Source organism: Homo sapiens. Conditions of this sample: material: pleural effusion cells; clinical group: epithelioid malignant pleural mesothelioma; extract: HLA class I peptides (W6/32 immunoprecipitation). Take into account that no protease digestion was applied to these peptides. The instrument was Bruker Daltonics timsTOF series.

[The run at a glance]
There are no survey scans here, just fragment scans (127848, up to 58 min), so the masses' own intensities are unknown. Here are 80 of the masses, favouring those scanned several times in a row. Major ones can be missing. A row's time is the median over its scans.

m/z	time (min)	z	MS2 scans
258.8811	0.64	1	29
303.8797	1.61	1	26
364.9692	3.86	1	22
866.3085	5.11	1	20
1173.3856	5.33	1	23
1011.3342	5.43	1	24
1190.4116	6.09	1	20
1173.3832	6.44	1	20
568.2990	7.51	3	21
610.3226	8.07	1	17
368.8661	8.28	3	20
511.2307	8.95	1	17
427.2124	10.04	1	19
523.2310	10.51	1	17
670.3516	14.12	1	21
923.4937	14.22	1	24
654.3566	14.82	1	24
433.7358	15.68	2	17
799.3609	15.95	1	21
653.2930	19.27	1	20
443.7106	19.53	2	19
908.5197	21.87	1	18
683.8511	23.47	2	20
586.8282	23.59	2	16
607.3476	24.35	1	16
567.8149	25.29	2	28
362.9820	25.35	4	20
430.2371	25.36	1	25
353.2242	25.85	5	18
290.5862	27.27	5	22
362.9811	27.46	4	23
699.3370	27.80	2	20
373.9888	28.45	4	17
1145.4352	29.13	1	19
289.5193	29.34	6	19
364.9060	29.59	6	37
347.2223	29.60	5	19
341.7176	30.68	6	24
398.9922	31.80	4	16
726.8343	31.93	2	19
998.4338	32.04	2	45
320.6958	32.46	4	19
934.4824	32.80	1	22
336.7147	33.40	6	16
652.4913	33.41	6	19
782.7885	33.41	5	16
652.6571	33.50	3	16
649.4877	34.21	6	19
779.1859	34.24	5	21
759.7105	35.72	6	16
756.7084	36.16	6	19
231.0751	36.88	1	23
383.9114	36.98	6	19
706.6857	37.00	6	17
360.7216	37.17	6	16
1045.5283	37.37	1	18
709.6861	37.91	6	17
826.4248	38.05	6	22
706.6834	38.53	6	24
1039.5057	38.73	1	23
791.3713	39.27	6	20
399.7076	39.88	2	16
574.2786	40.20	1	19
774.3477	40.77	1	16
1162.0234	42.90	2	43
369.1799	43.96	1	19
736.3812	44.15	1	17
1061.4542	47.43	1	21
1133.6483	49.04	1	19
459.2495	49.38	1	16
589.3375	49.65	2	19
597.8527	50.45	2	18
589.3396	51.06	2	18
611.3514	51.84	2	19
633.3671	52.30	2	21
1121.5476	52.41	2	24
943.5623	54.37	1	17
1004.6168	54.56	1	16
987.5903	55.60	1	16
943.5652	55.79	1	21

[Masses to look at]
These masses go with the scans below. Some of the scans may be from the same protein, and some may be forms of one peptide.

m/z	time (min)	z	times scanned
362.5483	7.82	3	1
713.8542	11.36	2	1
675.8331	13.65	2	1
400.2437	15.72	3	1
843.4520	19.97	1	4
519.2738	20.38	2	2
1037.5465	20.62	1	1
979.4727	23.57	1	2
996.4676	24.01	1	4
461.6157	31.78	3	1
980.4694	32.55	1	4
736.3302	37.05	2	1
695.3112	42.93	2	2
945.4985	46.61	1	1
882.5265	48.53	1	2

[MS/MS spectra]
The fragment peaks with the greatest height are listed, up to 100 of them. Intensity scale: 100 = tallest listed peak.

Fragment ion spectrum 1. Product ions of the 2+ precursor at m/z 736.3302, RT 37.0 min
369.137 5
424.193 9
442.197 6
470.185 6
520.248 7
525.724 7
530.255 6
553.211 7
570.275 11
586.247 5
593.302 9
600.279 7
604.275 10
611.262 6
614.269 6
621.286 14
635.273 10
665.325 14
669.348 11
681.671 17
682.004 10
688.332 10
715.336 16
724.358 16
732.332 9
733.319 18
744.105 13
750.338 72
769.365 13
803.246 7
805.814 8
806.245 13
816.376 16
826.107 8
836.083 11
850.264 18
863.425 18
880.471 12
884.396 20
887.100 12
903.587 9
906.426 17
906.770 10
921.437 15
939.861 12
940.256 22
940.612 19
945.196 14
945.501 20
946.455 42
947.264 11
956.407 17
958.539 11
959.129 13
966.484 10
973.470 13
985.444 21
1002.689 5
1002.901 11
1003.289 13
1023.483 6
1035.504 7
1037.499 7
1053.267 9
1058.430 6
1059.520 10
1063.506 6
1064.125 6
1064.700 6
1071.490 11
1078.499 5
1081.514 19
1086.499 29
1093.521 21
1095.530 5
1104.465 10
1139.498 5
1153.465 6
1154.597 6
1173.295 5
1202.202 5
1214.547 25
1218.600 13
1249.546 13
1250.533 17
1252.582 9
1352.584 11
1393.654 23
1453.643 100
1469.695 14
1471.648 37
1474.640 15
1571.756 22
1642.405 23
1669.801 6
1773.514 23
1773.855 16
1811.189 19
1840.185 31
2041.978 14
Marked peaks: 769.365 y5 | 884.396 y6 | 985.444 y7 | 1086.499 y8 | 1214.547 y9 | 369.137 b3-NH3 | 470.185 b4-NH3 | 956.407 b8-NH3 | 1249.546 b10-H2O | 1250.533 b10-NH3 | 1471.648 precursor
ID: QEQTTDNRFFW (probable, 90%)

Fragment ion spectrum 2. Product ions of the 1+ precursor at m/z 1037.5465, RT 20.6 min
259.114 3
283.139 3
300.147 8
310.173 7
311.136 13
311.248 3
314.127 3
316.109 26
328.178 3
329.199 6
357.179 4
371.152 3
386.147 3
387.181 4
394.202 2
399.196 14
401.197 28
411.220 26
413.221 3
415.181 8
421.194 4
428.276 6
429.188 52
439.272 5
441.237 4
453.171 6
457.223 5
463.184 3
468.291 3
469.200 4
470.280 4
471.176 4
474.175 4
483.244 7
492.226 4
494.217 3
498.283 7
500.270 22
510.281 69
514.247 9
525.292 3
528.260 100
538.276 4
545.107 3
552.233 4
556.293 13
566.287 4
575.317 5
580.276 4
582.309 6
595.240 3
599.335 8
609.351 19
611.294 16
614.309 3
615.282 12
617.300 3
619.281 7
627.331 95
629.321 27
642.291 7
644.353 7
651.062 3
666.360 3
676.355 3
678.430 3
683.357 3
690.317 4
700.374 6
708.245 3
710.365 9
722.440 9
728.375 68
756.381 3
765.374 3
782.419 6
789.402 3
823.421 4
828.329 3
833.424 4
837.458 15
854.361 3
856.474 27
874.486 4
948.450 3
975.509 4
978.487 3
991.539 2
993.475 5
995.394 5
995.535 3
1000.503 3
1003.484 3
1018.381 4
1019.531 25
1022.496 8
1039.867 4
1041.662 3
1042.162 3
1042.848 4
Marked peaks: 310.173 y2 | 411.220 y3 | 510.281 y4 | 609.351 y5 | 722.440 y6 | 837.458 y7 | 316.109 b3 | 429.188 b4 | 528.260 b5 | 627.331 b6 | 728.375 b7 | 856.474 b8 | 710.365 b7-H2O | 401.197 a4 | 500.270 a5 | 599.335 a6 | 700.374 a7 | 1019.531 precursor-H2O | 328.178 DLV internal | 428.276 VVTK internal | 457.223 EDLV internal
ID: AEDLVVTKY (secure, 99%)

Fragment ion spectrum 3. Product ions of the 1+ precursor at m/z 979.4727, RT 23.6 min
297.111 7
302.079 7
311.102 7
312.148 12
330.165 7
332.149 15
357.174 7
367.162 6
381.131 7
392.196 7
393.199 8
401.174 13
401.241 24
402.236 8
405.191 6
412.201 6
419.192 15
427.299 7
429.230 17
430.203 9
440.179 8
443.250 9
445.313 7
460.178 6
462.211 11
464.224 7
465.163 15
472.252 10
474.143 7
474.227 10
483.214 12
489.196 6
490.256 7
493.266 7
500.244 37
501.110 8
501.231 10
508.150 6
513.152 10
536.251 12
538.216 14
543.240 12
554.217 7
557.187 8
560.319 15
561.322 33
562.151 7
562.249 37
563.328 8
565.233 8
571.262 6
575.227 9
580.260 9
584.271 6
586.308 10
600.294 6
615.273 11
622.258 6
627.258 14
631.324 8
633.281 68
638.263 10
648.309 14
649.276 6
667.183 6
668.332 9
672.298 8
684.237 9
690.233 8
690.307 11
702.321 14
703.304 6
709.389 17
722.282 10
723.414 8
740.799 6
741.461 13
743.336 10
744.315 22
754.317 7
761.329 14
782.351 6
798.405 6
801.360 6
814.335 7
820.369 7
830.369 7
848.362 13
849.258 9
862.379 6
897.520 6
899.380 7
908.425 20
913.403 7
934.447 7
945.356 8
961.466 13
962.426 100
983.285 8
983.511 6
Marked peaks: 462.211 y4 | 648.309 y6 | 908.425 y8 | 332.149 b3 | 419.192 b4 | 633.281 b6 | 761.329 b7 | 848.362 b8 | 401.174 b4-H2O | 500.244 b5-H2O | 615.273 b6-H2O | 743.336 b7-H2O | 744.315 b7-NH3 | 830.369 b8-H2O | 820.369 a8 | 961.466 precursor-H2O | 962.426 precursor-NH3 | 562.249 PYSVD internal | 690.307 PYSVDQ internal
ID: APYSVDQSL (secure, 99%)

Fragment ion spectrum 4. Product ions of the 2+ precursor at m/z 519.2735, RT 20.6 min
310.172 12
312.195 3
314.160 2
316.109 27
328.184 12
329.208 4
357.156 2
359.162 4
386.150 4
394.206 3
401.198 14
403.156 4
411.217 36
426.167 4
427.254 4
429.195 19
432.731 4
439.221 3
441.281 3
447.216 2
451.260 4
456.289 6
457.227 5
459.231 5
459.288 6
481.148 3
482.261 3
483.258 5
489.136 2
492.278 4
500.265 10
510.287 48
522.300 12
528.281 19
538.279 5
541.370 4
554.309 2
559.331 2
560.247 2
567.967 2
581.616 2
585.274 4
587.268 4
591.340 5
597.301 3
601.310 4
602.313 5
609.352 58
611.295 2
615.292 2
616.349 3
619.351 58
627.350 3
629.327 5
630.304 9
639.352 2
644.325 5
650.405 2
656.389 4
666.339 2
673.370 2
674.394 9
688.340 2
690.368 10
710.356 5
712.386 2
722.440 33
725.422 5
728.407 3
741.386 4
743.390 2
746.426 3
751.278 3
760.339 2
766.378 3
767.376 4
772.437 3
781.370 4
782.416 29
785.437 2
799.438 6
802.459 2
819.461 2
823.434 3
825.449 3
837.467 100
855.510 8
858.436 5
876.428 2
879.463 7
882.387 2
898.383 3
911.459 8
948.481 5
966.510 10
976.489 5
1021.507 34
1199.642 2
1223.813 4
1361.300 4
The same neutral mass as scan 2, at another charge and at about the same time. Shared peaks include that scan's b3, b4, y2, y3, y4, y5, y6 and y7.
Marked peaks: 310.172 y2 | 411.217 y3 | 510.287 y4 | 609.352 y5 | 722.440 y6 | 837.467 y7 | 966.510 y8 | 316.109 b3 | 429.195 b4 | 528.281 b5 | 627.350 b6 | 728.407 b7 | 394.206 y3-NH3 | 492.278 y4-H2O | 591.340 y5-H2O | 819.461 y7-H2O | 948.481 y8-H2O | 710.356 b7-H2O | 401.198 a4 | 500.265 a5 | 328.184 DLV internal | 427.254 DLVV internal | 457.227 EDLV internal
ID: AEDLVVTKY (secure, 99%)
Further peaks fit a co-eluting peptide: QEYPAIRY, charge 2, m/z 520.26; its peaks: 451.260 y3 | 522.300 y4 | 619.351 y5 | 782.416 y6 | 858.436 b7 | 911.459 y7

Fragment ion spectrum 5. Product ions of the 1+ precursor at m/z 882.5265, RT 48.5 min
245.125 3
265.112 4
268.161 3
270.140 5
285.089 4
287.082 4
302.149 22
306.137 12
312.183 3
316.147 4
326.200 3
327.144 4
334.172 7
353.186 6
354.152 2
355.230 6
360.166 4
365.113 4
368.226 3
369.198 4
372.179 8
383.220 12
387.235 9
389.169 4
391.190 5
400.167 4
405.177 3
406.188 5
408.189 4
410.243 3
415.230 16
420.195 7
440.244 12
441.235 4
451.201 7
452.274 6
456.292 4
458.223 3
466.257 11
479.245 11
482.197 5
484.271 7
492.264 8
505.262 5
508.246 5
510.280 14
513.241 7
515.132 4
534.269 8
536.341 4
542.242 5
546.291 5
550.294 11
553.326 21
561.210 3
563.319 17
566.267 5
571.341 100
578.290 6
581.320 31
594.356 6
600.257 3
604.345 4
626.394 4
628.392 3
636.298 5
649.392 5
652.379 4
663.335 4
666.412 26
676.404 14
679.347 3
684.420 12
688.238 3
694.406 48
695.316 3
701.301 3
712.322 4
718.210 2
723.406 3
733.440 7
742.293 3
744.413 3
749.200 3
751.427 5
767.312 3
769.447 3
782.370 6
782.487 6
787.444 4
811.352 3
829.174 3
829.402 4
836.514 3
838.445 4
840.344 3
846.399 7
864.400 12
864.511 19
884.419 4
Marked peaks: 571.341 y6 | 684.420 y7 | 312.183 b3 | 510.280 b5 | 581.320 b6 | 694.406 b7 | 751.427 b8 | 355.230 y4-H2O | 553.326 y6-H2O | 666.412 y7-H2O | 563.319 b6-H2O | 676.404 b7-H2O | 864.511 precursor-H2O | 270.140 PTA internal | 383.220 LPTA internal | 440.244 PTALG internal
ID: TPLPTALGL (secure, 99%)

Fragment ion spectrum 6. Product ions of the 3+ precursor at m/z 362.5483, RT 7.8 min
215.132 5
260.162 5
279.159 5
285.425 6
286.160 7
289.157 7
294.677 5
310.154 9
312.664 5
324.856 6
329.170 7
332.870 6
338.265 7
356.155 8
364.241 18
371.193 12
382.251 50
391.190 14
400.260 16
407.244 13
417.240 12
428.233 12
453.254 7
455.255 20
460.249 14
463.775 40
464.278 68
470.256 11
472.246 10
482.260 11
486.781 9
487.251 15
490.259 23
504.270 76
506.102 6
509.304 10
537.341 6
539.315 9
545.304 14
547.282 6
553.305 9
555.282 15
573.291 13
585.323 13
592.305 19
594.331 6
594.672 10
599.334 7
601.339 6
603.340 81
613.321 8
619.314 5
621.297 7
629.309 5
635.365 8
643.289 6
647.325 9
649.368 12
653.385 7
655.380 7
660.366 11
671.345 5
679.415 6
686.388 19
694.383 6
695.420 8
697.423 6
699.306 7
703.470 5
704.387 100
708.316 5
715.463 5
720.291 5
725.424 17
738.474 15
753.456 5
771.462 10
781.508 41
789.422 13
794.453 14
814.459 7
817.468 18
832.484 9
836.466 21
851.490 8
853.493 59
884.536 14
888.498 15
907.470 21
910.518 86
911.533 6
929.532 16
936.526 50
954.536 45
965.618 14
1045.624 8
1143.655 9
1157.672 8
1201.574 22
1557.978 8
Marked peaks: 504.270 y4 | 603.340 y5 | 704.387 y6 | 832.484 y7 | 929.532 y8 | 382.251 b3 | 738.474 b6 | 853.493 b7 | 954.536 b8 | 487.251 y4-NH3 | 585.323 y5-H2O | 686.388 y6-H2O | 814.459 y7-H2O | 911.533 y8-H2O | 364.241 b3-H2O | 836.466 b7-NH3 | 936.526 b8-H2O | 472.246 TVRD internal
ID: RPKTVRDTL (secure, 98%)

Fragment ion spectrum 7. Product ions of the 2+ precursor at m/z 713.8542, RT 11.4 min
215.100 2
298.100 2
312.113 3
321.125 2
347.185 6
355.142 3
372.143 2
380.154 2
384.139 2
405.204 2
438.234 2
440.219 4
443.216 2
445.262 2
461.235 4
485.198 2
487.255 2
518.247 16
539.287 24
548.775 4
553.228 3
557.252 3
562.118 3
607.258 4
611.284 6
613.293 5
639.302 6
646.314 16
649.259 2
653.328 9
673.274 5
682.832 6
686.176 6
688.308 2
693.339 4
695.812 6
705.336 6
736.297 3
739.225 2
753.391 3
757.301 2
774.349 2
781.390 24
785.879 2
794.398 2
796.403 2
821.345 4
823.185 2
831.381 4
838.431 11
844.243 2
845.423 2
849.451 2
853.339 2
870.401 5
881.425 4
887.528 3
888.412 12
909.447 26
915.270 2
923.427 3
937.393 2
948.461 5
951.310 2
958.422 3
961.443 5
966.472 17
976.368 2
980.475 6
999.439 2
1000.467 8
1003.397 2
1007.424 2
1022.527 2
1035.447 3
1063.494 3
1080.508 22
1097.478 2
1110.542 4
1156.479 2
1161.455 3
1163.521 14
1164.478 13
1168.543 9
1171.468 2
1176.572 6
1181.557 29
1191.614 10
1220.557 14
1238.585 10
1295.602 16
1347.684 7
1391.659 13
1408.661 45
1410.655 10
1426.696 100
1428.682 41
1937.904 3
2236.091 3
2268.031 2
Marked peaks: 347.185 y4 | 461.235 y5 | 518.247 y6 | 646.314 y8 | 774.349 y9 | 831.381 y10 | 888.412 y11 | 440.219 b4 | 539.287 b5 | 653.328 b7 | 781.390 b8 | 838.431 b9 | 909.447 b10 | 966.472 b11 | 1080.508 b12 | 1181.557 b13 | 1238.585 b14 | 1295.602 b15 | 443.216 y5-H2O | 870.401 y11-H2O | 948.461 b11-H2O | 1063.494 b12-NH3 | 1163.521 b13-H2O | 1220.557 b14-H2O | 611.284 b14-NH3^2 | 639.302 b15-H2O^2 | 753.391 a8 | 705.336 precursor-NH3^2 | 1426.696 precursor
ID: GPREVGGQGAGNTGGL (secure, 99%)

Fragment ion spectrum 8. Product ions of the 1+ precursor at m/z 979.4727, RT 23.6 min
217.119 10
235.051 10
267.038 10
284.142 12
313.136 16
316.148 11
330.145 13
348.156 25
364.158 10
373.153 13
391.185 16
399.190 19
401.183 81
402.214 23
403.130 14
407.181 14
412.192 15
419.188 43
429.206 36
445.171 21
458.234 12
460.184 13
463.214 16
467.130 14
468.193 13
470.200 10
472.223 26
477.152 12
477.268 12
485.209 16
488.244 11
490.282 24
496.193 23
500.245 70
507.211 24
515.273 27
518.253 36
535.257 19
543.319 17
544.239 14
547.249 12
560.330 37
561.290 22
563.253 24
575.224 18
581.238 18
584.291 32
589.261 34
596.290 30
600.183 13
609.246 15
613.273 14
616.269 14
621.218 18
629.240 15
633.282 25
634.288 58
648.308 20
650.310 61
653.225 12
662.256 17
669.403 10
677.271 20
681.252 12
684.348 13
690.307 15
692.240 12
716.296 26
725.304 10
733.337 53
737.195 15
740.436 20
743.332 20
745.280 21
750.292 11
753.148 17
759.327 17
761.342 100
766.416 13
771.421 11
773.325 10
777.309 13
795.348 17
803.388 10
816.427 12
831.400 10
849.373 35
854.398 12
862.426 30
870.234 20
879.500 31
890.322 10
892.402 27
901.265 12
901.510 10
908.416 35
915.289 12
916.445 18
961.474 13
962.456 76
The same precursor as scan 3 and at about the same time. Shared peaks include that scan's b4, b6, b7, y6 and y8.
Marked peaks: 561.290 y5 | 648.308 y6 | 908.416 y8 | 419.188 b4 | 518.253 b5 | 633.282 b6 | 761.342 b7 | 544.239 y5-NH3 | 401.183 b4-H2O | 500.245 b5-H2O | 743.332 b7-H2O | 733.337 a7 | 961.474 precursor-H2O | 962.456 precursor-NH3 | 330.145 PYS-H2O internal | 348.156 PYS internal | 690.307 PYSVDQ internal
ID: APYSVDQSL (secure, 99%)

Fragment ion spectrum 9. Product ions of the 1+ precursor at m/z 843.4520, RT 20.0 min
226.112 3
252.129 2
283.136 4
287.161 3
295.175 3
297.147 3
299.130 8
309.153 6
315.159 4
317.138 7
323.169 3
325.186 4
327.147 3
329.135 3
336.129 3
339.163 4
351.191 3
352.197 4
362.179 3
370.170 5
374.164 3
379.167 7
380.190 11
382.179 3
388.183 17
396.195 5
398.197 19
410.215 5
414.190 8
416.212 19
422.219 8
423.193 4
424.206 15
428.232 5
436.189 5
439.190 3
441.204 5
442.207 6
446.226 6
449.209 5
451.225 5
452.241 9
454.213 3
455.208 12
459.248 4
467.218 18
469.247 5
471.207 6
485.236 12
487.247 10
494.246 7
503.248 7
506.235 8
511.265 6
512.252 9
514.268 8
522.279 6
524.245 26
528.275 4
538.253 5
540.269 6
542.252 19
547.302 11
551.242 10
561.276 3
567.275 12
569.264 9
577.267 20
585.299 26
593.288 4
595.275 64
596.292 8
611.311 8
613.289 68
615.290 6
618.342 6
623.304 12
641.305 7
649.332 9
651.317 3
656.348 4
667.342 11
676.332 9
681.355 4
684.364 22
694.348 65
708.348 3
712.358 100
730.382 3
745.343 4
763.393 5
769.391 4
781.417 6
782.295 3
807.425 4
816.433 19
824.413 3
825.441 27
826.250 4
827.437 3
Marked peaks: 547.302 y6 | 618.342 y7 | 226.112 b3 | 297.147 b4 | 398.197 b5 | 485.236 b6 | 542.252 b7 | 613.289 b8 | 712.358 b9 | 380.190 b5-H2O | 467.218 b6-H2O | 524.245 b7-H2O | 595.275 b8-H2O | 694.348 b9-H2O | 585.299 a8 | 684.364 a9 | 825.441 precursor-H2O | 315.159 SGAV internal | 317.138 ATSG internal
ID: GPAATSGAVL (secure, 99%)

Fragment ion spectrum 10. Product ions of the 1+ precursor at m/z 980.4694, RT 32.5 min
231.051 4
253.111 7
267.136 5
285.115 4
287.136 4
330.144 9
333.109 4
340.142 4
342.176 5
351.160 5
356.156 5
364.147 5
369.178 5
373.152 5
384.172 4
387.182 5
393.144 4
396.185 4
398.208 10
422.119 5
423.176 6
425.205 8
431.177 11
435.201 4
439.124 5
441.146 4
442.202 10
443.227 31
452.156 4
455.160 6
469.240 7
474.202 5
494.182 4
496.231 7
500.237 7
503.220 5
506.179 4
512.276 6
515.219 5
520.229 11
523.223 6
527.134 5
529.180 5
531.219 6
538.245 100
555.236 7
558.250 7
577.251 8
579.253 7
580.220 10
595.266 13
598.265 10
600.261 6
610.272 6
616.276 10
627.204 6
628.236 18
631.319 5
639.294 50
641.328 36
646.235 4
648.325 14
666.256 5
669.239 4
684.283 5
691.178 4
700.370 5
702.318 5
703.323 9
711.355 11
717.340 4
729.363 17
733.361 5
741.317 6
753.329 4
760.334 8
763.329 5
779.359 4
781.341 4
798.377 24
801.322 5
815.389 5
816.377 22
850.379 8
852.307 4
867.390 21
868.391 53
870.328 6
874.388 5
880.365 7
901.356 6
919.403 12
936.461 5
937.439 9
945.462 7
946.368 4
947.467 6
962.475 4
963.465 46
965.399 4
Marked peaks: 253.111 y2 | 340.142 y3 | 538.245 y5 | 639.294 y6 | 867.390 y8 | 342.176 b3 | 443.227 b4 | 641.328 b6 | 815.389 b8 | 423.176 y4-H2O | 520.229 y5-H2O | 962.475 precursor-H2O | 330.144 PMT internal | 387.182 TPTS internal
ID: IPMTPTSSF (secure, 99%)

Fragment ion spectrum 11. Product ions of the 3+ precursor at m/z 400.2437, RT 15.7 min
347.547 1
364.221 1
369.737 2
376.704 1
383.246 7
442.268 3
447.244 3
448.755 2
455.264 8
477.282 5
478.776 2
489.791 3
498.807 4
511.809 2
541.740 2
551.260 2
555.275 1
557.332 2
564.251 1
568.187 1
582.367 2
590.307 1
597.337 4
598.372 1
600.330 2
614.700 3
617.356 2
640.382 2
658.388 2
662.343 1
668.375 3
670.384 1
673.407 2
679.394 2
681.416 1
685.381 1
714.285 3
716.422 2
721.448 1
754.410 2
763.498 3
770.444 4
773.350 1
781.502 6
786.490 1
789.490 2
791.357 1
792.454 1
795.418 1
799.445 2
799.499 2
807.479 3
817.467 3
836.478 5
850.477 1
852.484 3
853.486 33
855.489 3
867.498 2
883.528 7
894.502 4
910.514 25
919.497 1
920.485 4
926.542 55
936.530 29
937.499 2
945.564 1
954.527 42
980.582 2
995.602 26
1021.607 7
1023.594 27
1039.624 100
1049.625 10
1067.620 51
Against scan 6, the neutral mass is about 113.09 Da heavier. The peaks in common include that scan's b7 and b8. Moved by the same mass: that scan's y4 to 617.356 (y5 here), y5 to 716.422 (y6 here), y6 to 817.467 (y7 here), y7 to 945.564 (y8 here).
Marked peaks: 617.356 y5 | 716.422 y6 | 817.467 y7 | 945.564 y8 | 582.367 b5 | 369.737 b6^2 | 853.486 b7 | 954.527 b8 | 1067.620 b9 | 600.330 y5-NH3 | 721.448 b6-NH3 | 936.530 b8-H2O | 937.499 b8-NH3 | 926.542 a8 | 1039.624 a9
ID: RPKTVRDTLL (secure, 99%)

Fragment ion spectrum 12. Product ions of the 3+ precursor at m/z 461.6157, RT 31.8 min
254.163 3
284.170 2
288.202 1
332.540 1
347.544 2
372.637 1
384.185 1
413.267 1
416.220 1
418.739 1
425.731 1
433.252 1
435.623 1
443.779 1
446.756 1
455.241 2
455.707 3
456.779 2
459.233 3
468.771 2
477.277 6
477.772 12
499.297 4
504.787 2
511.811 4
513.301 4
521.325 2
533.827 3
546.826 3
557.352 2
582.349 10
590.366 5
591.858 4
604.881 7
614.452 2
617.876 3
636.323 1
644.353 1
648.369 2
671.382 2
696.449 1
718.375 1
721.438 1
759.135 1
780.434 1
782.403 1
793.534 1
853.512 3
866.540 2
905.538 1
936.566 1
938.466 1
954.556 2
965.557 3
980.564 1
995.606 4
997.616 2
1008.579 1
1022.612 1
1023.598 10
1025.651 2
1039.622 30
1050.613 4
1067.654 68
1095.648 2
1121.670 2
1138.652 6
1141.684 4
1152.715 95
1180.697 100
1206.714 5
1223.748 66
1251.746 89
Marked peaks: -
ID: unknown

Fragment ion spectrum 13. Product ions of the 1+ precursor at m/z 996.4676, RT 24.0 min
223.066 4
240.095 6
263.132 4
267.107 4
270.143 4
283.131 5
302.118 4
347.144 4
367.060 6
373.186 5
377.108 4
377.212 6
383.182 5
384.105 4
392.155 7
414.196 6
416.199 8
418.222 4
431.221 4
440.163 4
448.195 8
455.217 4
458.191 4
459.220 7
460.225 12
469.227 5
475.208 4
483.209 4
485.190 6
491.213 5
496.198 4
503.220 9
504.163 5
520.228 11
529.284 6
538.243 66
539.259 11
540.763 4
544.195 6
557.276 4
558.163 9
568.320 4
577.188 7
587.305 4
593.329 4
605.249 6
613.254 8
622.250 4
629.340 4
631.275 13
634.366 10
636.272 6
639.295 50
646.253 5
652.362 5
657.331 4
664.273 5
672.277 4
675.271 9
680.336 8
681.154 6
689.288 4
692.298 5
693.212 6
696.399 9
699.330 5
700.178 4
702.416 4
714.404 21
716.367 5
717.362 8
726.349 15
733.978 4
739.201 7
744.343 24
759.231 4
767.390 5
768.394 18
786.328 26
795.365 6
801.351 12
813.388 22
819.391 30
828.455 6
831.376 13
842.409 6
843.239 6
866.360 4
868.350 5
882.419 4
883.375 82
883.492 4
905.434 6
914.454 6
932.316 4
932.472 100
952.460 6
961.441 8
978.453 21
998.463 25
Against scan 10, the neutral mass is about 16.00 Da heavier. The peaks in common include that scan's y5 and y6. Shifted by that mass: that scan's b4 to 459.220, b6 to 657.331, b8 to 831.376, y8 to 883.375.
Marked peaks: 538.243 y5 | 639.295 y6 | 786.328 y7 | 883.375 y8 | 459.220 b4 | 657.331 b6 | 744.343 b7 | 831.376 b8 | 520.228 y5-H2O | 593.329 b6-CH4SO | 726.349 b7-H2O | 767.390 b8-CH4SO | 813.388 b8-H2O | 431.221 a4 | 932.472 precursor-CH4SO | 978.453 precursor-H2O | 631.275 PM(+15.99)TPTS internal
ID: IPM(+15.99)TPTSSF (secure, 98%)

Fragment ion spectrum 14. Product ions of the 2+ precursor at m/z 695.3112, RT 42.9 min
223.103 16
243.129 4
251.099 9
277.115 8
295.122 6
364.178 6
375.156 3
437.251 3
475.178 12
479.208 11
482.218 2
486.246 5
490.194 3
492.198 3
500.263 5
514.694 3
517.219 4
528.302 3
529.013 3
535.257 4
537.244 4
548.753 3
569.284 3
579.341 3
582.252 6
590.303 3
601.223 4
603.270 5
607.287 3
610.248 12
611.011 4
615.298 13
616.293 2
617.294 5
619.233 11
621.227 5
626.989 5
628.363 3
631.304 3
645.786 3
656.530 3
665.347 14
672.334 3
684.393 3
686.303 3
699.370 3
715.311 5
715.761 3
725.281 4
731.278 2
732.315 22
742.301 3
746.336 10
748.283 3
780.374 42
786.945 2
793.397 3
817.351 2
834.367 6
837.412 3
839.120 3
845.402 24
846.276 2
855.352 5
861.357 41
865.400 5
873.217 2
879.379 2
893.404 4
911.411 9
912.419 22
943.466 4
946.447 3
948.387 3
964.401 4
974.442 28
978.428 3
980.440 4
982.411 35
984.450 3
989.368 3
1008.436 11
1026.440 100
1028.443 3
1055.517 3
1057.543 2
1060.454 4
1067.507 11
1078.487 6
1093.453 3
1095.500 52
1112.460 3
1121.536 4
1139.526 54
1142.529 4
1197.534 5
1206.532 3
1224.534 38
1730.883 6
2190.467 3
Marked peaks: 295.122 y2 | 537.244 y4 | 665.347 y5 | 780.374 y6 | 911.411 y7 | 1026.440 y8 | 1139.526 y9 | 251.099 b2 | 364.178 b3 | 479.208 b4 | 610.248 b5 | 725.281 b6 | 982.411 b8 | 1095.500 b9 | 1224.534 b10 | 277.115 y2-H2O | 893.404 y7-H2O | 1008.436 y8-H2O | 1121.536 y9-H2O | 964.401 b8-H2O | 1078.487 b9-NH3 | 1206.532 b10-H2O | 223.103 a2 | 582.252 a5 | 1067.507 a9 | 686.303 precursor-H2O^2 | 243.129 EL internal | 475.178 IDMD internal | 486.246 DKEL internal | 490.194 DMDK internal | 500.263 KELE internal
ID: SYIDMDKELEF (secure, 99%)

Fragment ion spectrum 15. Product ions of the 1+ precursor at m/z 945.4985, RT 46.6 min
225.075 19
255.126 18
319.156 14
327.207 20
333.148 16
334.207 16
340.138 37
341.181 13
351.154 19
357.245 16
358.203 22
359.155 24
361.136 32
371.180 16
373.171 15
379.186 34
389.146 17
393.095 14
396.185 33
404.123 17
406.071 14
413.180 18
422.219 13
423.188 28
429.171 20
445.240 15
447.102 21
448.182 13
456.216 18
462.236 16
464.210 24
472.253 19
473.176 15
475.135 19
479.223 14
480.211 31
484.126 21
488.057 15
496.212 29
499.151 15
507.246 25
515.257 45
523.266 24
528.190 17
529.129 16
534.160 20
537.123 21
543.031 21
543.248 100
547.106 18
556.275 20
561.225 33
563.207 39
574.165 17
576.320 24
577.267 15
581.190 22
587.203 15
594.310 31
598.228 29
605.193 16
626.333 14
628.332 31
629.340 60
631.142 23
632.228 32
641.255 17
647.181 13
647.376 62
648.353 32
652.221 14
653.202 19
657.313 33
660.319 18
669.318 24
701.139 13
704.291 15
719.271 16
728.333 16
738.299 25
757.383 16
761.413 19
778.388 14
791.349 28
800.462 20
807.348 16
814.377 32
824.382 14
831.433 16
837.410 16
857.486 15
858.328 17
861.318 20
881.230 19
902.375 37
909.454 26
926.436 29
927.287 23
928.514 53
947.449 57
Marked peaks: 647.376 y6 | 761.413 y7 | 396.185 b4 | 543.248 b5 | 757.383 b7 | 515.257 a5
ID: SPNPFITGL (probable, 90%)

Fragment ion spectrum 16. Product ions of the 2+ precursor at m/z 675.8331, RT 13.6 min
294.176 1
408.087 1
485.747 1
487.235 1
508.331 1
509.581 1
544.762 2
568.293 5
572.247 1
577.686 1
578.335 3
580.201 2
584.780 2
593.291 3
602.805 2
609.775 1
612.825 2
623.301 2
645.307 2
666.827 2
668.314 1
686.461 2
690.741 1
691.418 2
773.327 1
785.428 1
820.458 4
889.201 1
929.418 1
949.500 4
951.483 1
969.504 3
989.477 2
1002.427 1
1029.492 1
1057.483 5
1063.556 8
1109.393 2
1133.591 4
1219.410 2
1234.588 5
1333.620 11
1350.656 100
Marked peaks: 294.176 y2 | 578.335 y4 | 691.418 y5 | 820.458 y6 | 949.500 y7 | 1063.556 y8 | 773.327 b7 | 929.418 b8 | 1057.483 b9 | 593.291 b10^2 | 623.301 y10-H2O^2 | 584.780 b10-NH3^2 | 1029.492 a9 | 666.827 precursor-H2O^2 | 1350.656 precursor
ID: SEANEELRQKF (secure, 99%)

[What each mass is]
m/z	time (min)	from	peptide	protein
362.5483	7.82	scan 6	RPKTVRDTL	IRF2BP2
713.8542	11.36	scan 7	GPREVGGQGAGNTGGL	IRF2BP2
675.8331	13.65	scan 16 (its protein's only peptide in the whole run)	SEANEELRQKF	PRKCB (rests on one peptide)
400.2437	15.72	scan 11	RPKTVRDTLL	IRF2BP2
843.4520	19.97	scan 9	GPAATSGAVL	PSMD8
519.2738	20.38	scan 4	AEDLVVTKY	PA2G4
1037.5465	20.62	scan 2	AEDLVVTKY	PA2G4
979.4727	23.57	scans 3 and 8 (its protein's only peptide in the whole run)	APYSVDQSL	MAD2L1BP (rests on one peptide)
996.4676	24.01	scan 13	IPM(+15.99)TPTSSF	IRF2BP2
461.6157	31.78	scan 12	not assigned	-
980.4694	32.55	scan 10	IPMTPTSSF	IRF2BP2
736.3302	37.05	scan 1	QEQTTDNRFFW	SYNJ1
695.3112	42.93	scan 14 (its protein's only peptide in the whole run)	SYIDMDKELEF	VPS8 (rests on one peptide)
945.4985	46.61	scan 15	SPNPFITGL	SYNJ1
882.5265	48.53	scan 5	TPLPTALGL	IRF2BP2

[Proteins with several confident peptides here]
- Scans 1 and 15: 2 peptides of Synaptojanin-1 (SYNJ1, O43426). These scans cover residues 150-160 and 1392-1400 of its 1573 residues.
- Scans 5, 6, 7, 10, 11 and 13: 5 peptides of Interferon regulatory factor 2-binding protein 2 (IRF2BP2, Q7Z5L9). These scans cover residues 197-205, 301-310, 389-397 and 470-485 of its 587 residues.